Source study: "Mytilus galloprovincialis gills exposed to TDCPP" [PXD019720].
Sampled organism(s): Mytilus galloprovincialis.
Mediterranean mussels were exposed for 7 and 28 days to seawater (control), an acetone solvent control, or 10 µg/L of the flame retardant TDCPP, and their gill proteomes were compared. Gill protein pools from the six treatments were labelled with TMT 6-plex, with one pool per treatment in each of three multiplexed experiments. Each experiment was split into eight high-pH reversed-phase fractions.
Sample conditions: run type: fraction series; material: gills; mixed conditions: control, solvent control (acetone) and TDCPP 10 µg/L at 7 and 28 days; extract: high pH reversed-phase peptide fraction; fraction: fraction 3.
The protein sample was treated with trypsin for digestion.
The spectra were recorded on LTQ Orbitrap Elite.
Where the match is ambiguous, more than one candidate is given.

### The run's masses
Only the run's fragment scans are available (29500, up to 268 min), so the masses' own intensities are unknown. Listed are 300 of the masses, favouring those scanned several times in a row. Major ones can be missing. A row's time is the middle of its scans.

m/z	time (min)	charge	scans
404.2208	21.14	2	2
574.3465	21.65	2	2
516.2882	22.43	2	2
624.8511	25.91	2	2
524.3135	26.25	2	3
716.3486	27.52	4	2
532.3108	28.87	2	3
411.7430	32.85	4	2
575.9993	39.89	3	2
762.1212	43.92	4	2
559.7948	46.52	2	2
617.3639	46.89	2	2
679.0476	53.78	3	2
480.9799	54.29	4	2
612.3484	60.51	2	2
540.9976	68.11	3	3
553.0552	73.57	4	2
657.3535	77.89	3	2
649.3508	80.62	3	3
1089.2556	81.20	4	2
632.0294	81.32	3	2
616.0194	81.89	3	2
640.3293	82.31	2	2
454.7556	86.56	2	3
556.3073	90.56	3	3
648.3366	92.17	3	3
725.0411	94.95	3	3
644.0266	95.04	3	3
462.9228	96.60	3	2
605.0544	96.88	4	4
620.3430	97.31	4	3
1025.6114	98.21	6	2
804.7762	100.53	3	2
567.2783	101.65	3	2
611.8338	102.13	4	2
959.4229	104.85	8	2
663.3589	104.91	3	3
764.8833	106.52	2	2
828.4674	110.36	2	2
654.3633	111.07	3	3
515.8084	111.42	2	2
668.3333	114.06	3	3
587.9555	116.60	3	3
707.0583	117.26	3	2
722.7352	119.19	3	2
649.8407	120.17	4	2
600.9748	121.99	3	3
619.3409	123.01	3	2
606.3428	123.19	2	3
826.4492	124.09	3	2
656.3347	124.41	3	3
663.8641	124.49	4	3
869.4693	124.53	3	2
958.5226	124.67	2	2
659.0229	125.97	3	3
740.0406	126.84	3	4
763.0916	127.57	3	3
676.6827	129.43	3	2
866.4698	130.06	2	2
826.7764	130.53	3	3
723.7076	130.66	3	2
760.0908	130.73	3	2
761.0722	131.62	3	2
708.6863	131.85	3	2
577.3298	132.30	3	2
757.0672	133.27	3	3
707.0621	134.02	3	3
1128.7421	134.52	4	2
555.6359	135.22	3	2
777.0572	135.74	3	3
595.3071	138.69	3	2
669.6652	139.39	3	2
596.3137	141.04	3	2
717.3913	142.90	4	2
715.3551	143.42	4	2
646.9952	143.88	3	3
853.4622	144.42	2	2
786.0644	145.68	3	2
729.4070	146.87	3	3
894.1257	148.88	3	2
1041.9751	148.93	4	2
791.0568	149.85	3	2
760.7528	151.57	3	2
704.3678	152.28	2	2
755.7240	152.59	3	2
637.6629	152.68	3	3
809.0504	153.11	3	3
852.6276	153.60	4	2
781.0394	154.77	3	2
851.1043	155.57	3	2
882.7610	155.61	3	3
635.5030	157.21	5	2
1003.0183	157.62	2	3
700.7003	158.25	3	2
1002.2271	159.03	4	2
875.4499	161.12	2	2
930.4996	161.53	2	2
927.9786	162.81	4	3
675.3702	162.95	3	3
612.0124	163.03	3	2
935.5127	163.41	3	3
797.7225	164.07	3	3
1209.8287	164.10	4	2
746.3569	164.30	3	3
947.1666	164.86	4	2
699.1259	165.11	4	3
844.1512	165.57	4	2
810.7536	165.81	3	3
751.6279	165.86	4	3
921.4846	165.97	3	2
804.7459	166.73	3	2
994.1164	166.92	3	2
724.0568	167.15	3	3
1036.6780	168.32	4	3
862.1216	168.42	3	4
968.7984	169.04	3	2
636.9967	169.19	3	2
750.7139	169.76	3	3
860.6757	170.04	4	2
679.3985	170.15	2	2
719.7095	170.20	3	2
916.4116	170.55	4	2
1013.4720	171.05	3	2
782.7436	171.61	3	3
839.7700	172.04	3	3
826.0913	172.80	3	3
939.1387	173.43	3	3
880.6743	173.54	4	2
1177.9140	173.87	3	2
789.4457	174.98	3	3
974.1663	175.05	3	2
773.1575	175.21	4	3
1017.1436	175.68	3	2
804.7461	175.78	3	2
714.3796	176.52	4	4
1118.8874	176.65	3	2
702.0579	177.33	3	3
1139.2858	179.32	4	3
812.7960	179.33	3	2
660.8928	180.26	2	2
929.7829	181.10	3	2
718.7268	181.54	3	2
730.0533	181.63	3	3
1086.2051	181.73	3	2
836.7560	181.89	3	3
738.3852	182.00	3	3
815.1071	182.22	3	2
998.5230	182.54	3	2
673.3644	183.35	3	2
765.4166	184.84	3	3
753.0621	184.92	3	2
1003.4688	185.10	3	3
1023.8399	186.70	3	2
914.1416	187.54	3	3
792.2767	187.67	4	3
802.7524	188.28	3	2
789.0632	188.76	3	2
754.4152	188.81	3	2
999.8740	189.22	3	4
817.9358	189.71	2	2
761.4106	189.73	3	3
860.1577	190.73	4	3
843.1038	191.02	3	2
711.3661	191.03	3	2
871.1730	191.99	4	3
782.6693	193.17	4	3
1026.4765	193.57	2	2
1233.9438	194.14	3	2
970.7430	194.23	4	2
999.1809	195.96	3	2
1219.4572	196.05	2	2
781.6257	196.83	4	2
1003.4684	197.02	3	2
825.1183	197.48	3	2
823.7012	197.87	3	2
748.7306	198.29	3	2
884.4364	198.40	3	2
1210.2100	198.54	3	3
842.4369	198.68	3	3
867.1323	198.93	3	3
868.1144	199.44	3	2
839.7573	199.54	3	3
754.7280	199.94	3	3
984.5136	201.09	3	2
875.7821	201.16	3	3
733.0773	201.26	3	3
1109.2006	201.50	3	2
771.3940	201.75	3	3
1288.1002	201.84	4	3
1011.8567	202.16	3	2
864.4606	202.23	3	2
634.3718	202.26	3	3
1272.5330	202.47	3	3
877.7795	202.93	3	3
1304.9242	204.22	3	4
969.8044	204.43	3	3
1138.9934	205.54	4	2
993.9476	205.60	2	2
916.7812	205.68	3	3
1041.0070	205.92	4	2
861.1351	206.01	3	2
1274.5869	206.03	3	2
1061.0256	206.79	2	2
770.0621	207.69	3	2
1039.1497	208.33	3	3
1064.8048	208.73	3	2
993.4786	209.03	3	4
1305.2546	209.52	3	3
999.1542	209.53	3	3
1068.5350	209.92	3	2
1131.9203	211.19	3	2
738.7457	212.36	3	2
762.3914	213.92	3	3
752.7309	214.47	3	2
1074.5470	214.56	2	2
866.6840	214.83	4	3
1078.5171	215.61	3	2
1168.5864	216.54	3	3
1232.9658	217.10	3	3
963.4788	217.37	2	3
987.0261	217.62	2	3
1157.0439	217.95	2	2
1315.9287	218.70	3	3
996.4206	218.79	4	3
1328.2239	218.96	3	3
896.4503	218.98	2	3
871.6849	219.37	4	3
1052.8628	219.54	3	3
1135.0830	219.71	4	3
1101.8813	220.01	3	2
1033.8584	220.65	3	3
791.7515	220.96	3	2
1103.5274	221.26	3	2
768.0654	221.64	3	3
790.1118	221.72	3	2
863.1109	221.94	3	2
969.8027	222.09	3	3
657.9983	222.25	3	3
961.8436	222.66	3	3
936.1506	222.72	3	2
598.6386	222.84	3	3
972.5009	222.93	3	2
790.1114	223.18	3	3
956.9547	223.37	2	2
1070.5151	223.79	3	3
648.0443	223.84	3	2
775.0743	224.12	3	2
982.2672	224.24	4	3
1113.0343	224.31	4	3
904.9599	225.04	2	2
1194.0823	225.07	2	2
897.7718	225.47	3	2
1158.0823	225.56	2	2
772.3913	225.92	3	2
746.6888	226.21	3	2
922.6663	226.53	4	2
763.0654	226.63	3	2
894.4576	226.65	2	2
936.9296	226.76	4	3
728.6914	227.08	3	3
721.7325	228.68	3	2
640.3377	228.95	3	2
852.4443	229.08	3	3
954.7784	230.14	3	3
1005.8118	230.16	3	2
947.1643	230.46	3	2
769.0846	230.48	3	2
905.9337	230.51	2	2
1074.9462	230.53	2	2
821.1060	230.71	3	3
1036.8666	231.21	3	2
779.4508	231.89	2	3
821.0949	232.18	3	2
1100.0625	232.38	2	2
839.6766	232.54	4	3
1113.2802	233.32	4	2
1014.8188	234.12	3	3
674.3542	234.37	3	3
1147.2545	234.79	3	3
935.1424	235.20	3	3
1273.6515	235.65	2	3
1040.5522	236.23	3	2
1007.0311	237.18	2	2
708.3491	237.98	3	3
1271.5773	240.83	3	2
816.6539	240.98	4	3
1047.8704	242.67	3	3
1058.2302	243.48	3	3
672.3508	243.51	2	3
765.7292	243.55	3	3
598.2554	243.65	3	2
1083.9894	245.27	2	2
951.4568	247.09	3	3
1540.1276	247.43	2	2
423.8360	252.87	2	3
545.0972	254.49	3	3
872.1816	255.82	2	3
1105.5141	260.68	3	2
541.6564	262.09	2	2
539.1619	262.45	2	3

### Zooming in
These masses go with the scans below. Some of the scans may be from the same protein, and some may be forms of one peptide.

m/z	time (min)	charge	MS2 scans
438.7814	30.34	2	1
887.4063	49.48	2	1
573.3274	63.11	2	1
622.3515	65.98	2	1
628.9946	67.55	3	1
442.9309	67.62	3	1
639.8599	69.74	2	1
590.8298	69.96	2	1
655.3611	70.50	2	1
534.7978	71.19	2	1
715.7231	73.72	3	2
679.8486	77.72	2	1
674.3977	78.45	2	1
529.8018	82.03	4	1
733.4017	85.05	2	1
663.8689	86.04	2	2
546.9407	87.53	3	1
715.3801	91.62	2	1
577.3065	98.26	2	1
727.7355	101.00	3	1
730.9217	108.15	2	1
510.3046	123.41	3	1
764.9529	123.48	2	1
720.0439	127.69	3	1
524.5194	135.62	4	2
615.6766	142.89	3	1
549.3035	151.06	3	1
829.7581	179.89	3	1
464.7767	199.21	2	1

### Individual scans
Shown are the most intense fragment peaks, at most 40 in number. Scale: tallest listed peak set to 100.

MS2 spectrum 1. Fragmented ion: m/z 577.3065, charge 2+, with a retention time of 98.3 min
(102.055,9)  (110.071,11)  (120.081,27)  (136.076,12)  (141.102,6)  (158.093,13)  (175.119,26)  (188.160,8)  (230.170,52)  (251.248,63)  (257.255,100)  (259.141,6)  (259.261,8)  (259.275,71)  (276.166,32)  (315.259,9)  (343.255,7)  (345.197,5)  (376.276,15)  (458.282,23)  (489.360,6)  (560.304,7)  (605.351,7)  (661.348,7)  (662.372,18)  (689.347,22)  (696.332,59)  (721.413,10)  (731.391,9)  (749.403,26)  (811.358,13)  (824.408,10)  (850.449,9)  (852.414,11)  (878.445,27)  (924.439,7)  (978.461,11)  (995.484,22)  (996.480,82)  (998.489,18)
Peaks accounted for:
Imm-E	102.055
Imm-F	120.081
y1-NH3	158.093
y1	175.119
intact tag	230.170
y2-NH3	259.141
y2	276.166
a1	315.259
b1	343.255
b2	458.282
b3	605.351
b4	662.372
y6	696.332
a5	721.413
b5-H2O	731.391
b5	749.403
y7	811.358
a6	850.449
b6	878.445
Proposed peptide: (+229.16)-LDFGSETR, 99%

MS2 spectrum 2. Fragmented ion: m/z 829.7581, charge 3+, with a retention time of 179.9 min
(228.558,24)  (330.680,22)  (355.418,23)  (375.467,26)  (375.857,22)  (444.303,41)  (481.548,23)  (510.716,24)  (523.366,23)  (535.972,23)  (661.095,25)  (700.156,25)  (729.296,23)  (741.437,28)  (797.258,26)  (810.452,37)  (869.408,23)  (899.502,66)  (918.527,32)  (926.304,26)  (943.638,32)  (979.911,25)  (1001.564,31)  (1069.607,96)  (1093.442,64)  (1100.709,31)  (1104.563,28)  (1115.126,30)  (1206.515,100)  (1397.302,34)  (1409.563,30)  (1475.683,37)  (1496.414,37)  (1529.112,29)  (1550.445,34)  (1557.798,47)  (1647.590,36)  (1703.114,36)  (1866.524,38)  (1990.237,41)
Peaks accounted for:
b2	444.303
b5	741.437
b6-H2O	810.452
b7	899.502
b9	1069.607
y9	1093.442
y10	1206.515
y13	1475.683
Proposed peptide: (+229.16)-TIPEASALGLVLSENEENESR, 85%

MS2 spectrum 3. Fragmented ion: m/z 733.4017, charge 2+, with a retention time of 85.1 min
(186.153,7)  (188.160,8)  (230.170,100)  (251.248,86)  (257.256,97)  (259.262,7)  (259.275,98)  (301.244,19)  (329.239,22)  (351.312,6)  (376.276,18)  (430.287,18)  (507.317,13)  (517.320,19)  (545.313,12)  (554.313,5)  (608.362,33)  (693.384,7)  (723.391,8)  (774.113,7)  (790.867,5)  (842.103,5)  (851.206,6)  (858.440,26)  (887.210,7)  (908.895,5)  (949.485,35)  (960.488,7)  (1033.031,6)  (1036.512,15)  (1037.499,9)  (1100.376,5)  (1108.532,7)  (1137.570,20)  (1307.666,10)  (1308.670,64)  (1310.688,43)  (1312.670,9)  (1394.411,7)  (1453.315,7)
Peaks accounted for:
intact tag	230.170
a1	301.244
b1	329.239
y1	376.276
b2	430.287
y2	507.317
b3	517.320
y3	608.362
y4	723.391
b6	858.440
y6	949.485
y7	1036.512
y8	1137.570
Proposed peptide: (+229.16)-VTSPEDTMK(+229.16), 99%

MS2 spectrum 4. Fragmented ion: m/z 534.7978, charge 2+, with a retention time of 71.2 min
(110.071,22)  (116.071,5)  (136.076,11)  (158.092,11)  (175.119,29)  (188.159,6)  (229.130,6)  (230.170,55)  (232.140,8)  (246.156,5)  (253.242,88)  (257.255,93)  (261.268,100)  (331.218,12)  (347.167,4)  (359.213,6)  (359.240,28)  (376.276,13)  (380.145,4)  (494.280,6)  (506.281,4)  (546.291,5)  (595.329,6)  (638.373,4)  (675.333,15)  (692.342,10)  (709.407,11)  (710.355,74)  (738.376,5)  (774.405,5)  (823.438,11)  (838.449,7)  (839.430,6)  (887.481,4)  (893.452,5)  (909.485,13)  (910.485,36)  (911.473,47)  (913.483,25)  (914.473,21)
Peaks accounted for:
Imm-Y	136.076
y1-NH3	158.092
y1	175.119
y2-NH3	229.130
intact tag	230.170
y2	246.156
b1	331.218
y3	359.240
int(YTD)	380.145
b2	494.280
b3	595.329
b4-H2O	692.342
b4	710.355
y6	738.376
b5	823.438
Proposed peptide: (+229.16)-TYTDLAR, 99%

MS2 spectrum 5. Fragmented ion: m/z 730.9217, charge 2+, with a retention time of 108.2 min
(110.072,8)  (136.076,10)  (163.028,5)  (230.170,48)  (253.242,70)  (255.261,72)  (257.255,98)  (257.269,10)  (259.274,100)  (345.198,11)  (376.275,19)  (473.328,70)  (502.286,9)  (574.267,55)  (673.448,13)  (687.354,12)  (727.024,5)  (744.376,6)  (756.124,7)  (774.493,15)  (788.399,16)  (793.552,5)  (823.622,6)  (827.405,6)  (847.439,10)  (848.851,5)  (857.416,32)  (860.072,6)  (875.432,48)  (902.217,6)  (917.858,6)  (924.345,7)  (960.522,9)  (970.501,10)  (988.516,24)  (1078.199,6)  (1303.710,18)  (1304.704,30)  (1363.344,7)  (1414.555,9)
Peaks accounted for:
intact tag	230.170
b1	345.198
y1	376.275
y2	473.328
b3	574.267
y4	673.448
b4	687.354
y5	774.493
b5	788.399
a6	847.439
b6-H2O	857.416
b6	875.432
a7	960.522
b7-H2O	970.501
b7	988.516
Proposed peptide: (+229.16)-DNDLTSLPK(+229.16), 99%

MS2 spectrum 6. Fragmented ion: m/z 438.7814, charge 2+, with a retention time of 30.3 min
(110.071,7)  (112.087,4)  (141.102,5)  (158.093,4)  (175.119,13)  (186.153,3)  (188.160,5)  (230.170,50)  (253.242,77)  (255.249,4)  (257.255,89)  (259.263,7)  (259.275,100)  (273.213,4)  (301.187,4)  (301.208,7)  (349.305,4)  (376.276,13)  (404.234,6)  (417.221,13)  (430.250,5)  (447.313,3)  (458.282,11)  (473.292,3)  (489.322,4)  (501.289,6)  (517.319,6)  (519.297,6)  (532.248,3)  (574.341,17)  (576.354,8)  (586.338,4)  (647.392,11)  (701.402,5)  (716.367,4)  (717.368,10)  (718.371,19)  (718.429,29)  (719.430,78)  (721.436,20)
Peaks accounted for: -
Proposed peptide: unassigned

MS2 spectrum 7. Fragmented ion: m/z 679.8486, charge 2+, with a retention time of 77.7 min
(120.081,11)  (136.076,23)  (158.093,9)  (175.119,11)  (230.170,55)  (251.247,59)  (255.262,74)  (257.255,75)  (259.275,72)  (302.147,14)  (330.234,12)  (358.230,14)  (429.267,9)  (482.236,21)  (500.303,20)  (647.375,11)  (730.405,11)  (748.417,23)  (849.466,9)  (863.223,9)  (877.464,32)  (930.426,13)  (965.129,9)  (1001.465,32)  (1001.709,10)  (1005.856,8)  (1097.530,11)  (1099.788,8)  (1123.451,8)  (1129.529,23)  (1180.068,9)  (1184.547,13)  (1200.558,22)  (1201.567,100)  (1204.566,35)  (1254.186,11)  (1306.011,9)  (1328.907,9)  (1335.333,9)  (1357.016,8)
Peaks accounted for:
Imm-F	120.081
Imm-Y	136.076
y1-NH3	158.093
y1	175.119
intact tag	230.170
y3-NH3	302.147
a1	330.234
b1	358.230
b2	429.267
y4	482.236
b3	500.303
b4	647.375
b5-H2O	730.405
b5	748.417
a6	849.466
b6	877.464
y8	930.426
y9	1001.465
b8	1097.530
Proposed peptide: (+229.16)-QAAFTEYGSR, 99%

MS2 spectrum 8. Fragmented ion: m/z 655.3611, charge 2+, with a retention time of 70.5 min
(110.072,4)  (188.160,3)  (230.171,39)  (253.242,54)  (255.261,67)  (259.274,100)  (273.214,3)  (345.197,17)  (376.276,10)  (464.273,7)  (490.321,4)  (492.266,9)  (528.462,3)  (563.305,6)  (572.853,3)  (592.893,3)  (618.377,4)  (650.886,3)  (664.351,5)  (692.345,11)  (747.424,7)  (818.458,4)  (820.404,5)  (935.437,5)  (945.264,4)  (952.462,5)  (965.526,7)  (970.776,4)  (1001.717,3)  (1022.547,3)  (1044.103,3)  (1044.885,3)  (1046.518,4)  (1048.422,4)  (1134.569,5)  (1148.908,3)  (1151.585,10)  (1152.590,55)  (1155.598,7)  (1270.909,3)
Peaks accounted for:
intact tag	230.171
b1	345.197
y1	376.276
a2	464.273
y2	490.321
b2	492.266
b3	563.305
y3	618.377
a4	664.351
b4	692.345
y4	747.424
y5	818.458
b5	820.404
y6	965.526
Proposed peptide: (+229.16)-DFAEQNK(+229.16), 99%

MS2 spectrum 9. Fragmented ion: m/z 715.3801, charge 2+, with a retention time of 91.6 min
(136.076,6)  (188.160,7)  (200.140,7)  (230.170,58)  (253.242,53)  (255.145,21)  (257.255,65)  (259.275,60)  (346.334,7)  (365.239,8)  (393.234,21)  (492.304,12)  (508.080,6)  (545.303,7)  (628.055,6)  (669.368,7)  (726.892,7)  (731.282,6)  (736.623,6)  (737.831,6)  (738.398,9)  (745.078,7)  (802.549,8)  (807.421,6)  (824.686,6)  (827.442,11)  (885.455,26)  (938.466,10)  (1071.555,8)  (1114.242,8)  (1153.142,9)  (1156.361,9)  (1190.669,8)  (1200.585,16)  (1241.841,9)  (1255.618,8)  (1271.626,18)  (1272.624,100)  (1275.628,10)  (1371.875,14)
Peaks accounted for:
Imm-Y	136.076
intact tag	230.170
y2-NH3	255.145
a1	365.239
b1	393.234
b2	492.304
y5	545.303
b4-H2O	738.398
b5	885.455
y8	938.466
b7	1071.555
Proposed peptide: (+229.16)-YVYTEVSSPR, 99%

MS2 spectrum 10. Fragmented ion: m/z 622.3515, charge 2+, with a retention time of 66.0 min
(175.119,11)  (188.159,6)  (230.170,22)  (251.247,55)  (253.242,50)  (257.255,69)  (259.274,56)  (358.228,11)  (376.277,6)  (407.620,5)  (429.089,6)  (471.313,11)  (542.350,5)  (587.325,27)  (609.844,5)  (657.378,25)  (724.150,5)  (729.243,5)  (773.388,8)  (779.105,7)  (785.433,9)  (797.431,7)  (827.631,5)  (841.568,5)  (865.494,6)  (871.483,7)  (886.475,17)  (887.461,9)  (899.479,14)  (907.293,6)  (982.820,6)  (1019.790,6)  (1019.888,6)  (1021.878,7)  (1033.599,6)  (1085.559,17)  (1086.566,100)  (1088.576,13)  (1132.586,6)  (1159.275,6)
Peaks accounted for:
y1	175.119
intact tag	230.170
b1	358.228
b2	471.313
b3	542.350
y5	587.325
b4	657.378
y7	773.388
b5	785.433
a6	871.483
y8	886.475
b6	899.479
Proposed peptide: (+229.16)-QLADQNLGR, 99%

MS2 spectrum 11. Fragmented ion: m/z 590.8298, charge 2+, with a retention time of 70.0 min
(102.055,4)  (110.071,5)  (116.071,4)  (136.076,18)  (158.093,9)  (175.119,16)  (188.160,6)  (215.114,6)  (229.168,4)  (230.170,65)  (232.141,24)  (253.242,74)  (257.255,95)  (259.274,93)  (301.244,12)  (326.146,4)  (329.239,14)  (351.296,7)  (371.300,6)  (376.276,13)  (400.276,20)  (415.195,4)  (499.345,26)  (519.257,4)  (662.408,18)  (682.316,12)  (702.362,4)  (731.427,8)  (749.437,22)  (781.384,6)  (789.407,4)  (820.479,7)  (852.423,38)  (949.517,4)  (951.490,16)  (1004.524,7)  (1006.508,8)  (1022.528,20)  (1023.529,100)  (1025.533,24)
Peaks accounted for:
Imm-E	102.055
Imm-Y	136.076
y1-NH3	158.093
y1	175.119
y2-NH3	215.114
intact tag	230.170
y2	232.141
a1	301.244
b1	329.239
b2	400.276
y4-NH3	415.195
b3	499.345
y5	519.257
b4	662.408
y6	682.316
b5-H2O	731.427
b5	749.437
y7	781.384
b6	820.479
y8	852.423
b7	949.517
Proposed peptide: (+229.16)-VAVYSAEGR, 99%

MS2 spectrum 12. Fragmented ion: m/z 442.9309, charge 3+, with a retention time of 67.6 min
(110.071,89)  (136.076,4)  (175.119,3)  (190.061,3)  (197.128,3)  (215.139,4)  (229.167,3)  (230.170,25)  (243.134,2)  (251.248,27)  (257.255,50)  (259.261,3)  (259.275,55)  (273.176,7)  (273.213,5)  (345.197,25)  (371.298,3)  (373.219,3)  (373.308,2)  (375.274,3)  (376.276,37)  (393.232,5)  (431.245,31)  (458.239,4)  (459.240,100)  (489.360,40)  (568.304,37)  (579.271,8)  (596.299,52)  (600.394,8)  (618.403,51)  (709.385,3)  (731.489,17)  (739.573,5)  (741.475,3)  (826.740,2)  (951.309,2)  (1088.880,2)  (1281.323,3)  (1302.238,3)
Peaks accounted for:
Imm-H	110.071
int(LE-CO)	215.139
intact tag	230.170
int(LE)	243.134
b1	345.197
y1	376.276
a2	431.245
b2	459.240
y2	489.360
a3	568.304
b3-NH3	579.271
b3	596.299
y3-H2O	600.394
y3	618.403
b4	709.385
y4	731.489
Proposed peptide: (+229.16)-DNHLEIK(+229.16), 99%

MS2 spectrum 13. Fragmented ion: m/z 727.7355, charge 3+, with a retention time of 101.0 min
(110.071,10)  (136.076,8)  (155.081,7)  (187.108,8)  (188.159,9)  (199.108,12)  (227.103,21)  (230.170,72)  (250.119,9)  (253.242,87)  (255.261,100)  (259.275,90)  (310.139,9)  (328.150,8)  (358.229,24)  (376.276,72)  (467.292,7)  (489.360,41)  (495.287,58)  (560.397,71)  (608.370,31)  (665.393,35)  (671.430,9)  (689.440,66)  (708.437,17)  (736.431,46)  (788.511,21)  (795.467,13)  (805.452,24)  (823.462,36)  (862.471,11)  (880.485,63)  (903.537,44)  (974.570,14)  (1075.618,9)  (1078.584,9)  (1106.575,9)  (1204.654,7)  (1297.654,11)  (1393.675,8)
Peaks accounted for:
Imm-H	110.071
int(GP)	155.081
int(PE-CO)	199.108
int(PE)	227.103
intact tag	230.170
int(PET-H2O)	310.139
int(PET)	328.150
b1	358.229
y1	376.276
a2	467.292
y2	489.360
b2	495.287
y3	560.397
b3	608.370
b4	665.393
y4-H2O	671.430
y4	689.440
a5	708.437
b5	736.431
y5	788.511
a6	795.467
b6-H2O	805.452
b6	823.462
b7-H2O	862.471
b7	880.485
y6	903.537
y7	974.570
y8	1075.618
a9	1078.584
b9	1106.575
y9	1204.654
Proposed peptide: (+229.16)-QHLGASGPETADVEALK(+229.16), 99%

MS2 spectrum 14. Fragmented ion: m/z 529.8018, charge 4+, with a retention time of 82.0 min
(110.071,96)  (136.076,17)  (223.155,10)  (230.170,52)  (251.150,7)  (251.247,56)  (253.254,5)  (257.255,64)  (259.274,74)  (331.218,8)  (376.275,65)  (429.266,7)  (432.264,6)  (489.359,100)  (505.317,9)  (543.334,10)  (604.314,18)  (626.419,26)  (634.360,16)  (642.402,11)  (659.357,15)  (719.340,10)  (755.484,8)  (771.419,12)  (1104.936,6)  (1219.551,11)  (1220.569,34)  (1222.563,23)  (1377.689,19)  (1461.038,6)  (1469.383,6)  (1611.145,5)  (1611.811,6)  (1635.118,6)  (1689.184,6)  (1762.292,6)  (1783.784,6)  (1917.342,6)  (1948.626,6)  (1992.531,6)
Peaks accounted for:
Imm-H	110.071
int(IH-CO)	223.155
intact tag	230.170
int(IH)	251.150
b1	331.218
y1	376.275
b2	432.264
y2	489.359
b4	604.314
y3	626.419
int(DGK(+229.16)E)	659.357
b5	719.340
b9	1377.689
Proposed peptide: (+229.16)-TTGDDGK(+229.16)EDIHLK(+229.16), 99%

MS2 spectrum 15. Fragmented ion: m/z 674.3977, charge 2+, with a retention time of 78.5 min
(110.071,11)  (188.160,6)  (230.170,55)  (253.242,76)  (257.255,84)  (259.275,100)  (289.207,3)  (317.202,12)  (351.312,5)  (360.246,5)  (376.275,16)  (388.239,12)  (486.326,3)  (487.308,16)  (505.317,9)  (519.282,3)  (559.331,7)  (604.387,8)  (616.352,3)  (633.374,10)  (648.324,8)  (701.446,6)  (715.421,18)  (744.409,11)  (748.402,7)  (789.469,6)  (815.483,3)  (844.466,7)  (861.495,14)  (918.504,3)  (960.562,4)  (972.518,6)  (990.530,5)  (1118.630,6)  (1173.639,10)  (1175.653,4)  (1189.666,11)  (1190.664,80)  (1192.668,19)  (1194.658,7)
Peaks accounted for:
intact tag	230.170
a1	289.207
b1	317.202
y1	376.275
y2-H2O	487.308
y2	505.317
b3	559.331
y3	604.387
b4	616.352
y4-NH3	715.421
b5	744.409
y5	789.469
y6	918.504
b7	972.518
Proposed peptide: (+229.16)-SLEGQVEK(+229.16), 99%

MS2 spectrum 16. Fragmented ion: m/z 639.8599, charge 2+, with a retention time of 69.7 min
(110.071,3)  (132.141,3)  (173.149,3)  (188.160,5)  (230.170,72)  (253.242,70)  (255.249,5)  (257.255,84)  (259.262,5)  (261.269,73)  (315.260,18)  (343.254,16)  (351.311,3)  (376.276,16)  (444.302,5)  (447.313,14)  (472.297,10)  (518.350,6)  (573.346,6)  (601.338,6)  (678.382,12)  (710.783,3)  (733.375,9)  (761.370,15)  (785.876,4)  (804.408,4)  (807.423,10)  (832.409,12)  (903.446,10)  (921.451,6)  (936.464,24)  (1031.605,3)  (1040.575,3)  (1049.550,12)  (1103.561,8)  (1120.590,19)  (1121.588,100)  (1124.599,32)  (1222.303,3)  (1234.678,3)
Peaks accounted for:
intact tag	230.170
a1	315.260
b1	343.254
y1	376.276
a2	444.302
y2	447.313
b2	472.297
y3	518.350
a3	573.346
b3	601.338
y4	678.382
a4	733.375
b4	761.370
a5	804.408
y5	807.423
b5	832.409
b6	903.446
y6	936.464
Proposed peptide: (+229.16)-IEEC(+57.02)AAK(+229.16), 99%

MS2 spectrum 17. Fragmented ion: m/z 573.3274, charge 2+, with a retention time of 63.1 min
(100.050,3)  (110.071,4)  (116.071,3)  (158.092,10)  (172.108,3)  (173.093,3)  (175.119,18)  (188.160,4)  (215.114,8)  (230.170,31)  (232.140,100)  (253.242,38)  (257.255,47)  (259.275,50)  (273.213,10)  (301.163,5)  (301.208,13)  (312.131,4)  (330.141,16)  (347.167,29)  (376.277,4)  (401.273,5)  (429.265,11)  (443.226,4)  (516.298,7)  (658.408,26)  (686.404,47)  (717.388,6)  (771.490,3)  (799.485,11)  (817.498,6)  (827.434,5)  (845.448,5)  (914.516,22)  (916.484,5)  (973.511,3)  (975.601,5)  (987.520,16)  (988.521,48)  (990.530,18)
Peaks accounted for:
y1-NH3	158.092
y1	175.119
y2-NH3	215.114
intact tag	230.170
y2	232.140
a1	273.213
b1	301.208
y3-NH3	330.141
y3	347.167
a2	401.273
b2	429.265
y4-NH3	443.226
b3	516.298
a5	658.408
b5	686.404
y7	717.388
a6	771.490
b6	799.485
y8-H2O	827.434
y8	845.448
b7	914.516
Proposed peptide: (+229.16)-AQSGLIN(+0.98)GR, 99%

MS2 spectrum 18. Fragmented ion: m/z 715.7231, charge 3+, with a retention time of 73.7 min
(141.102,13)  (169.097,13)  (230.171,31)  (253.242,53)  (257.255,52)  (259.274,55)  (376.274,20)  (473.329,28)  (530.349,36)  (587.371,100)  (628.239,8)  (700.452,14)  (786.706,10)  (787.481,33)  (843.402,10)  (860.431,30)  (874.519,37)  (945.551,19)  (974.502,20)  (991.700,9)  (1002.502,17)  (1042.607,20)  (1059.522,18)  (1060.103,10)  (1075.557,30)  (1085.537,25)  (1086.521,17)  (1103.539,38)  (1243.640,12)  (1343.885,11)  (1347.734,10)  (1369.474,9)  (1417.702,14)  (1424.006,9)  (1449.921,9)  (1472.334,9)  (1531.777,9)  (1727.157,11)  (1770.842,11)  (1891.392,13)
Peaks accounted for:
int(PA-CO)	141.102
int(PA)	169.097
intact tag	230.171
y1	376.274
y2	473.329
y3	530.349
y4	587.371
y5	700.452
y6	787.481
b5-NH3	843.402
b5	860.431
y7	874.519
y8	945.551
a7	974.502
b7	1002.502
y9	1042.607
a8	1075.557
b8-H2O	1085.537
b8-NH3	1086.521
b8	1103.539
Proposed peptide: (+229.16)-TREEDAATPASSLGGPK(+229.16), 99%

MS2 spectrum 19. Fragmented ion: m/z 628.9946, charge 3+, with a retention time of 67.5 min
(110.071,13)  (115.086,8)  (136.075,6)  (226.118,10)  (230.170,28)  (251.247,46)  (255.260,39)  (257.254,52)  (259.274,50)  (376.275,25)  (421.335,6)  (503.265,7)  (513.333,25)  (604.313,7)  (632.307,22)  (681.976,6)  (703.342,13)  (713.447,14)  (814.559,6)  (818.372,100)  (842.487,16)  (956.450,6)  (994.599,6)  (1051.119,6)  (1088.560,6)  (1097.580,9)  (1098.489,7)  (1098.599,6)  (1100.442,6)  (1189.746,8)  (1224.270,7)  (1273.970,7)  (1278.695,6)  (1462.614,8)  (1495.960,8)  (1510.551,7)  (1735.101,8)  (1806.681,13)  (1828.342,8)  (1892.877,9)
Peaks accounted for:
Imm-H	110.071
intact tag	230.170
y1	376.275
b3	503.265
y2	513.333
a4	604.313
b4	632.307
b5	703.342
y4	713.447
b6	818.372
y5	842.487
Proposed peptide: (+229.16)-GSEEADPQESLHK(+229.16), 99%

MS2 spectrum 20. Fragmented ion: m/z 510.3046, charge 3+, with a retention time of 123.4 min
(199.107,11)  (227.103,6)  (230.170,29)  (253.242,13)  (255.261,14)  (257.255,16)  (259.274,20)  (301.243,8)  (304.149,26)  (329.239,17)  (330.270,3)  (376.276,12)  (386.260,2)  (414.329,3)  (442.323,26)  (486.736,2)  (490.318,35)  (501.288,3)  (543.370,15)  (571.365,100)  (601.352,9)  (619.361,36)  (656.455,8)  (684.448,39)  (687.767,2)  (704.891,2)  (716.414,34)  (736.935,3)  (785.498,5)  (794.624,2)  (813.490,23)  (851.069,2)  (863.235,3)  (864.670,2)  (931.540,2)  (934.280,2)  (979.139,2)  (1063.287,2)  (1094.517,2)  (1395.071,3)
Peaks accounted for:
int(EP-CO)	199.107
int(EP)	227.103
intact tag	230.170
a1	301.243
b1	329.239
y1	376.276
a2	414.329
b2	442.323
y2	490.318
a3	543.370
b3	571.365
y3-H2O	601.352
y3	619.361
a4	656.455
b4	684.448
y4	716.414
a5	785.498
b5	813.490
Proposed peptide: (+229.16)-VLELEPENK(+229.16), 99%

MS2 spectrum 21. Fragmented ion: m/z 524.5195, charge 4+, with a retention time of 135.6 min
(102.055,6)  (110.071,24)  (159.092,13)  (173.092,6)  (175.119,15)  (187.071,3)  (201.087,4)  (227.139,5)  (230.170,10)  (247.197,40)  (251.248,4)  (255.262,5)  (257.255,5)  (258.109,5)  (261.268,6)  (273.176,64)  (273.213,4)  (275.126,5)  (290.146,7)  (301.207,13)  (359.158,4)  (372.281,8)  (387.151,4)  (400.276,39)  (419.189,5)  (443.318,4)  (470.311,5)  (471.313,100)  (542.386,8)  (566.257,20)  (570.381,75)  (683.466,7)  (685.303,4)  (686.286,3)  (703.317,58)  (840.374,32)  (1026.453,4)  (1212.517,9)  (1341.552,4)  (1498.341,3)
Peaks accounted for:
Imm-E	102.055
Imm-H	110.071
Imm-W	159.092
int(AE-CO)	173.092
y1	175.119
int(EG)	187.071
int(AE)	201.087
intact tag	230.170
int(AEG)	258.109
a1	273.213
int(HH)	275.126
y2	290.146
b1	301.207
a2	372.281
int(AEGE)	387.151
b2	400.276
y3	419.189
a3	443.318
b3	471.313
a4	542.386
y4	566.257
b4	570.381
b5	683.466
y5-H2O	685.303
y5-NH3	686.286
y5	703.317
y6	840.374
y7	1026.453
y9	1212.517
y10	1341.552
Proposed peptide: (+229.16)-AVAVIAEGEWHHFEDR, 99%

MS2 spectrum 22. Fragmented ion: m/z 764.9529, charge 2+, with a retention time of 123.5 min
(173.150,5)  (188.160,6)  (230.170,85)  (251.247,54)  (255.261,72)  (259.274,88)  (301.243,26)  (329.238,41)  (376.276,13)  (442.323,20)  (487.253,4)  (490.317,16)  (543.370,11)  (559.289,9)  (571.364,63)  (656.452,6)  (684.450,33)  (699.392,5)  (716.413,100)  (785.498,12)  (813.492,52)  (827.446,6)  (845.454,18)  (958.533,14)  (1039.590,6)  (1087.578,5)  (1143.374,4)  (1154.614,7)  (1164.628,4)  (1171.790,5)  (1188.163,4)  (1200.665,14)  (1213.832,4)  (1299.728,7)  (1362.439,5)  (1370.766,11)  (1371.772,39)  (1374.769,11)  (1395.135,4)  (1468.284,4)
The same neutral mass as scan 20, in a different charge state and at about the same time. Shared peaks include scan 20's b1, b2, b3, b4, b5, y1, y2 and y4.
Peaks accounted for:
intact tag	230.170
a1	301.243
b1	329.238
y1	376.276
b2	442.323
y2	490.317
a3	543.370
b3	571.364
a4	656.452
b4	684.450
y4-NH3	699.392
y4	716.413
a5	785.498
b5	813.492
y5-H2O	827.446
y5	845.454
y6	958.533
b7	1039.590
y7	1087.578
y8	1200.665
Proposed peptide: (+229.16)-VLELEPENK(+229.16), 99%

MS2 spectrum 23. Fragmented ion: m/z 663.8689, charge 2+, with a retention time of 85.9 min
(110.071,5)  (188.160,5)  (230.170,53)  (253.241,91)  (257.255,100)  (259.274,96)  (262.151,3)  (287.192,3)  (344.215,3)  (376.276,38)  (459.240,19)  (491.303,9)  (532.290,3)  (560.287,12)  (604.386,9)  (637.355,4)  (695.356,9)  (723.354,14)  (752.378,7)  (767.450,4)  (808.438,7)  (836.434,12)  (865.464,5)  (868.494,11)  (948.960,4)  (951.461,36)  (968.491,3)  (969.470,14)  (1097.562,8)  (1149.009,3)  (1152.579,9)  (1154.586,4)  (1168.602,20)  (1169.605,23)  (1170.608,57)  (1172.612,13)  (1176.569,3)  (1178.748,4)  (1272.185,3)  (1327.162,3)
Peaks accounted for:
intact tag	230.170
b1	287.192
b2	344.215
y1	376.276
b3	459.240
y2	491.303
a4	532.290
b4	560.287
y3	604.386
a5	695.356
b5	723.354
y4	767.450
a6	808.438
b6	836.434
y5	868.494
b7	951.461
Proposed peptide: (+229.16)-GGDTYLDK(+229.16), 99%

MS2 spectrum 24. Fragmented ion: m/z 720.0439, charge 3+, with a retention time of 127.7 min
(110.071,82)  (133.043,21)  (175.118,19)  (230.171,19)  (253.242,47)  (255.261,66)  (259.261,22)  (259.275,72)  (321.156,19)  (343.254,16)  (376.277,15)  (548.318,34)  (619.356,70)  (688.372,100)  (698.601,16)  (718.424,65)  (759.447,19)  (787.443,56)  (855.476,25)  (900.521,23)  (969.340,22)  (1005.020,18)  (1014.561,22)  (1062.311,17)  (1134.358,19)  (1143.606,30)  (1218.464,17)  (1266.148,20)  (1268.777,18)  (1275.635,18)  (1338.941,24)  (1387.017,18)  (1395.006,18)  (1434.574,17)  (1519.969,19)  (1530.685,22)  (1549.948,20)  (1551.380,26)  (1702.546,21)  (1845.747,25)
Peaks accounted for:
Imm-H	110.071
Imm-C(cam)	133.043
y1	175.118
intact tag	230.171
y2-NH3	321.156
b1	343.254
y4	548.318
y5	619.356
b4	688.372
y6	718.424
a5	759.447
b5	787.443
y7	855.476
b6	900.521
b7	1014.561
b8	1143.606
Proposed peptide: (+229.16)-ISEEVLNEC(+57.02)HVAPIYR, 99%

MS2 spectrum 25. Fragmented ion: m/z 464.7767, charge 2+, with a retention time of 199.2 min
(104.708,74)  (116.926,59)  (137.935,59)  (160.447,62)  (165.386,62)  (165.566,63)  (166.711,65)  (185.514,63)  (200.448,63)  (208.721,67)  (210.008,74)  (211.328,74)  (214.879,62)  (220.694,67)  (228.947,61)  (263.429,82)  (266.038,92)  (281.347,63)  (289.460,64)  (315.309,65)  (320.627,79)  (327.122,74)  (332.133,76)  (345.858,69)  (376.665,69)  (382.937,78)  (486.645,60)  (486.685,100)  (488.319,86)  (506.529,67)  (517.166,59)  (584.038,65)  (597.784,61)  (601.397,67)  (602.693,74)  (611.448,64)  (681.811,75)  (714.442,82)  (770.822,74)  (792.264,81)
Peaks accounted for:
y4	488.319
y5	601.397
Proposed peptide: (+42.01)-ADVLSILR, 50%

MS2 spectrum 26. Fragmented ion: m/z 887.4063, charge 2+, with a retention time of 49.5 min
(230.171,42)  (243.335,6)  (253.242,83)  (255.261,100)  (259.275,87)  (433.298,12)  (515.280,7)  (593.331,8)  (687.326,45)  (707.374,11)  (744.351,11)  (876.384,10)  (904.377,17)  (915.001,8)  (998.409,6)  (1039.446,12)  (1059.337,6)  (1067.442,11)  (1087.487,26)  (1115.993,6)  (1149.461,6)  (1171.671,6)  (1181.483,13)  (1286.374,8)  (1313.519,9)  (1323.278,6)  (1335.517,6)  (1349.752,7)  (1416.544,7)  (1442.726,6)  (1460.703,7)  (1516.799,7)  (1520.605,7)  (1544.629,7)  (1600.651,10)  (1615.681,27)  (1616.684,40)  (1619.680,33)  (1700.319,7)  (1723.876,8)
Peaks accounted for:
intact tag	230.171
y2	433.298
b5	515.280
y3	593.331
b7	687.326
y4	707.374
b8	744.351
a9	876.384
b9	904.377
a10	1039.446
b10	1067.442
y7	1087.487
b11	1181.483
Proposed peptide: (+229.16)-GGGGGGDGC(+57.02)YNC(+57.02)GK(+229.16), 99%

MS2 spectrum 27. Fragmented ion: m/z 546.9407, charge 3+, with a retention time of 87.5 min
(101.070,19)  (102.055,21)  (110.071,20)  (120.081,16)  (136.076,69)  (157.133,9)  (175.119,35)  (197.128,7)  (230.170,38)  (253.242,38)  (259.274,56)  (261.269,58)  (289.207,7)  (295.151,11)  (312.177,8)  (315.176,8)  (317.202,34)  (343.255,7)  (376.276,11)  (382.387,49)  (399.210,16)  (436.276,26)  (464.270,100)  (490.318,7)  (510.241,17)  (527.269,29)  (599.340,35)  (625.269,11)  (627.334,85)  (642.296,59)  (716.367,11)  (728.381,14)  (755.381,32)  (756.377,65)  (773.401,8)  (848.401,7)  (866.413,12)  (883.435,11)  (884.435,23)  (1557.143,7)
Peaks accounted for:
Imm-Q	101.070
Imm-E	102.055
Imm-H	110.071
Imm-F	120.081
Imm-Y	136.076
y1	175.119
intact tag	230.170
a1	289.207
y2-NH3	295.151
y2	312.177
b1	317.202
y3	399.210
a2	436.276
b2	464.270
y4-NH3	510.241
y4	527.269
a3	599.340
y5-NH3	625.269
b3	627.334
y5	642.296
a4	728.381
y6	755.381
b4	756.377
y7	883.435
b5	884.435
Proposed peptide: (+229.16)-SFYEQLDQSHR, 99%

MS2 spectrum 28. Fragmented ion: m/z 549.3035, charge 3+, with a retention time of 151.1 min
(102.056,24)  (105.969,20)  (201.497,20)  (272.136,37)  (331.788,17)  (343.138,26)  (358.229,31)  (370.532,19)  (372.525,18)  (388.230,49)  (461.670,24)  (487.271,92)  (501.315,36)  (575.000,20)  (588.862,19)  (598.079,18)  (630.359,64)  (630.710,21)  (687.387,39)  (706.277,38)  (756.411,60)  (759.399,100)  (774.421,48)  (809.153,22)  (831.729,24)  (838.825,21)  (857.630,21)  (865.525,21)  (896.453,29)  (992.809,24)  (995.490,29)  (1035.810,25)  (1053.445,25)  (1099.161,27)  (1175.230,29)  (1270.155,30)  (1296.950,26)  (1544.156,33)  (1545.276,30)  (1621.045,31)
Peaks accounted for:
Imm-E	102.056
y2-NH3	272.136
b1	358.229
y3	388.230
b2	487.271
y4	501.315
y5	630.359
b4	687.387
b5-H2O	756.411
y6	759.399
b5	774.421
Proposed peptide: (+229.16)-QEISSIEELVNR, 99%

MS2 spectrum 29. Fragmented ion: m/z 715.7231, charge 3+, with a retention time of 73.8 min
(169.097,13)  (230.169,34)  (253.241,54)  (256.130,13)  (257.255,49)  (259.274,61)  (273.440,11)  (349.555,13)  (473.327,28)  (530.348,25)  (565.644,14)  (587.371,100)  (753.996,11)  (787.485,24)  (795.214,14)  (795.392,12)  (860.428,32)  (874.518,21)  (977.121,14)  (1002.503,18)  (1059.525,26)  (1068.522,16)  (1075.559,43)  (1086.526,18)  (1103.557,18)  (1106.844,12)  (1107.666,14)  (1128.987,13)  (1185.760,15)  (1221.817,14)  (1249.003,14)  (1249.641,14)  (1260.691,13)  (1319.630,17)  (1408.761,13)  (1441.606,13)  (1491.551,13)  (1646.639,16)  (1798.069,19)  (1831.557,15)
The same precursor as scan 18 and at about the same time. Shared peaks include scan 18's b5, b7, b8, y2, y3, y4, y6 and y7.
Peaks accounted for:
intact tag	230.169
int(PAS)	256.130
y2	473.327
y3	530.348
y4	587.371
y6	787.485
b5	860.428
y7	874.518
b7	1002.503
a8	1075.559
b8-NH3	1086.526
b8	1103.557
Proposed peptide: (+229.16)-TREEDAATPASSLGGPK(+229.16), 99%

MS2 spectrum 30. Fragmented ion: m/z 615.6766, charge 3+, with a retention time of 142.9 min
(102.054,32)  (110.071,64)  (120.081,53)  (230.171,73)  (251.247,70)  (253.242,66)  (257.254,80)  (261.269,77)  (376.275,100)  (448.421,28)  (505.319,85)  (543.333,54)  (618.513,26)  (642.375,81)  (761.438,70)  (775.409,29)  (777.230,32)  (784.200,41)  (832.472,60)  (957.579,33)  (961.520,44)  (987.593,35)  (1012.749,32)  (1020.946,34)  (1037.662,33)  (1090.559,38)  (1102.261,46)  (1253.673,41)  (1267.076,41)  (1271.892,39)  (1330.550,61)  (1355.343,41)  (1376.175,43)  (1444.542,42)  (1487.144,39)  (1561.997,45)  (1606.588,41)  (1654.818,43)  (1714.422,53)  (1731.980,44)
Peaks accounted for:
Imm-E	102.054
Imm-H	110.071
Imm-F	120.081
intact tag	230.171
y1	376.275
y2	505.319
b3	543.333
y3	642.375
b5	761.438
b6	832.472
b7	961.520
b8	1090.559
Proposed peptide: (+229.16)-LAEAFAEEIHEK(+229.16), 99%

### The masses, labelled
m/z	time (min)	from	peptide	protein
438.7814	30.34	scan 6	not assigned	-
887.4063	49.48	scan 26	(+229.16)-GGGGGGDGC(+57.02)YNC(+57.02)GK(+229.16)	Cellular nucleic acid-binding protein (A0A8B6EM47)
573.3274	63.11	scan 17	(+229.16)-AQSGLIN(+0.98)GR	Uncharacterized protein (A0A8B6ENM9)
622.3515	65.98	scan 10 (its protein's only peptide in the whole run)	(+229.16)-QLADQNLGR	Rho GTPase-activating protein 17/44 (A0A8B6CSD0) (rests on one peptide)
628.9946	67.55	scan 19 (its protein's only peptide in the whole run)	(+229.16)-GSEEADPQESLHK(+229.16)	Mediator of RNA polymerase II transcription subunit 14 (A0A8B6BWL8) (rests on one peptide)
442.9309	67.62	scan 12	(+229.16)-DNHLEIK(+229.16)	LKD-rich protein-1 (A0A0K0YB29)
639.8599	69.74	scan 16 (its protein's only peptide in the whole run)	(+229.16)-IEEC(+57.02)AAK(+229.16)	methylmalonyl-CoA mutase (A0A8B6HIH7) (rests on one peptide)
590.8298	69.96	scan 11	(+229.16)-VAVYSAEGR	Uncharacterized protein (A0A8B6ENM9)
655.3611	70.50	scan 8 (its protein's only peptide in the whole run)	(+229.16)-DFAEQNK(+229.16)	Uncharacterized protein (A0A8B6FAJ5) (rests on one peptide)
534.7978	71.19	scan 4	(+229.16)-TYTDLAR	Kinesin-like protein (A0A8B6EJE5)
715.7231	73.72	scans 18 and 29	(+229.16)-TREEDAATPASSLGGPK(+229.16)	Kinesin-like protein (A0A8B6EJE5)
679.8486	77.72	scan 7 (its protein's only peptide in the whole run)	(+229.16)-QAAFTEYGSR	Alanine--glyoxylate aminotransferase (A0A8B6CXJ2) (rests on one peptide)
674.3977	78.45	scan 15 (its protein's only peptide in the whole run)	(+229.16)-SLEGQVEK(+229.16)	Mitochondria-eating protein (A0A8B6GVA2) (rests on one peptide)
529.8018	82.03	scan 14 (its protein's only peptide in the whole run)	(+229.16)-TTGDDGK(+229.16)EDIHLK(+229.16)	Dipeptidyl-peptidase III (A0A8B6BU86) (rests on one peptide)
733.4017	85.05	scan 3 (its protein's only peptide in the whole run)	(+229.16)-VTSPEDTMK(+229.16)	Phosphomannomutase (A0A8B6DHY4) (rests on one peptide)
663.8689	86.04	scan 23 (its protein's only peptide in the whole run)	(+229.16)-GGDTYLDK(+229.16)	VWFA domain-containing protein (A0A8B6EJR9) (rests on one peptide)
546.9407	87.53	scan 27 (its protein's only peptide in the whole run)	(+229.16)-SFYEQLDQSHR	Protein MIX23 (A0A8B6G180) (rests on one peptide)
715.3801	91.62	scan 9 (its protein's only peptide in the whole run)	(+229.16)-YVYTEVSSPR	Uncharacterized protein (A0A8B6DHB0) (rests on one peptide)
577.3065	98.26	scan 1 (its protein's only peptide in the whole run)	(+229.16)-LDFGSETR	OTU domain-containing protein (A0A8B6EVV0) (rests on one peptide)
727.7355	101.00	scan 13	(+229.16)-QHLGASGPETADVEALK(+229.16)	c-Myc-binding protein (A0A8B6GPL4)
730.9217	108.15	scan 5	(+229.16)-DNDLTSLPK(+229.16)	Disease resistance R13L4/SHOC-2-like LRR domain-containing protein (A0A8B6FMJ2)
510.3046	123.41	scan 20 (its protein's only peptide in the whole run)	(+229.16)-VLELEPENK(+229.16)	FK506-binding protein 4/5 (A0A8B6G5C9) (rests on one peptide)
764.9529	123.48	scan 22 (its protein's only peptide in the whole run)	(+229.16)-VLELEPENK(+229.16)	FK506-binding protein 4/5 (A0A8B6G5C9) (rests on one peptide)
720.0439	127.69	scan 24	(+229.16)-ISEEVLNEC(+57.02)HVAPIYR	P-type domain-containing protein (A0A8B6D9K2)
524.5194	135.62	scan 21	(+229.16)-AVAVIAEGEWHHFEDR	LKD-rich protein-1 (A0A0K0YB29)
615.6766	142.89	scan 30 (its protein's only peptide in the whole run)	(+229.16)-LAEAFAEEIHEK(+229.16)	Methionine synthase (A0A8B6H6W0) (rests on one peptide)
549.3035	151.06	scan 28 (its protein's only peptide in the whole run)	(+229.16)-QEISSIEELVNR	Signal recognition particle subunit SRP68 (A0A8B6H4W1) (rests on one peptide)
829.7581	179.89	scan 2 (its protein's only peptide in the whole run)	(+229.16)-TIPEASALGLVLSENEENESR	PAN2 (A0A126Q9B5) (rests on one peptide)
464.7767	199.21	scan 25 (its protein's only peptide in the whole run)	(+42.01)-ADVLSILR (uncertain)	Parafibromin (A0A8B6CD07), if the peptide is right (rests on one peptide)

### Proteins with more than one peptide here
- Scans 4, 18 and 29: 2 peptides of Kinesin-like protein (MGAL_10B032452, A0A8B6EJE5). These scans cover residues 582-598 and 643-649 of its 849 residues.
- Scans 11 and 17: 2 peptides of Uncharacterized protein (MGAL_10B039392, A0A8B6ENM9). These scans cover residues 45-53 and 240-248 of its 718 residues.
- Scans 12 and 21: 2 peptides of LKD-rich protein-1 (A0A0K0YB29). These scans cover residues 37-43 and 165-180 of its 223 residues.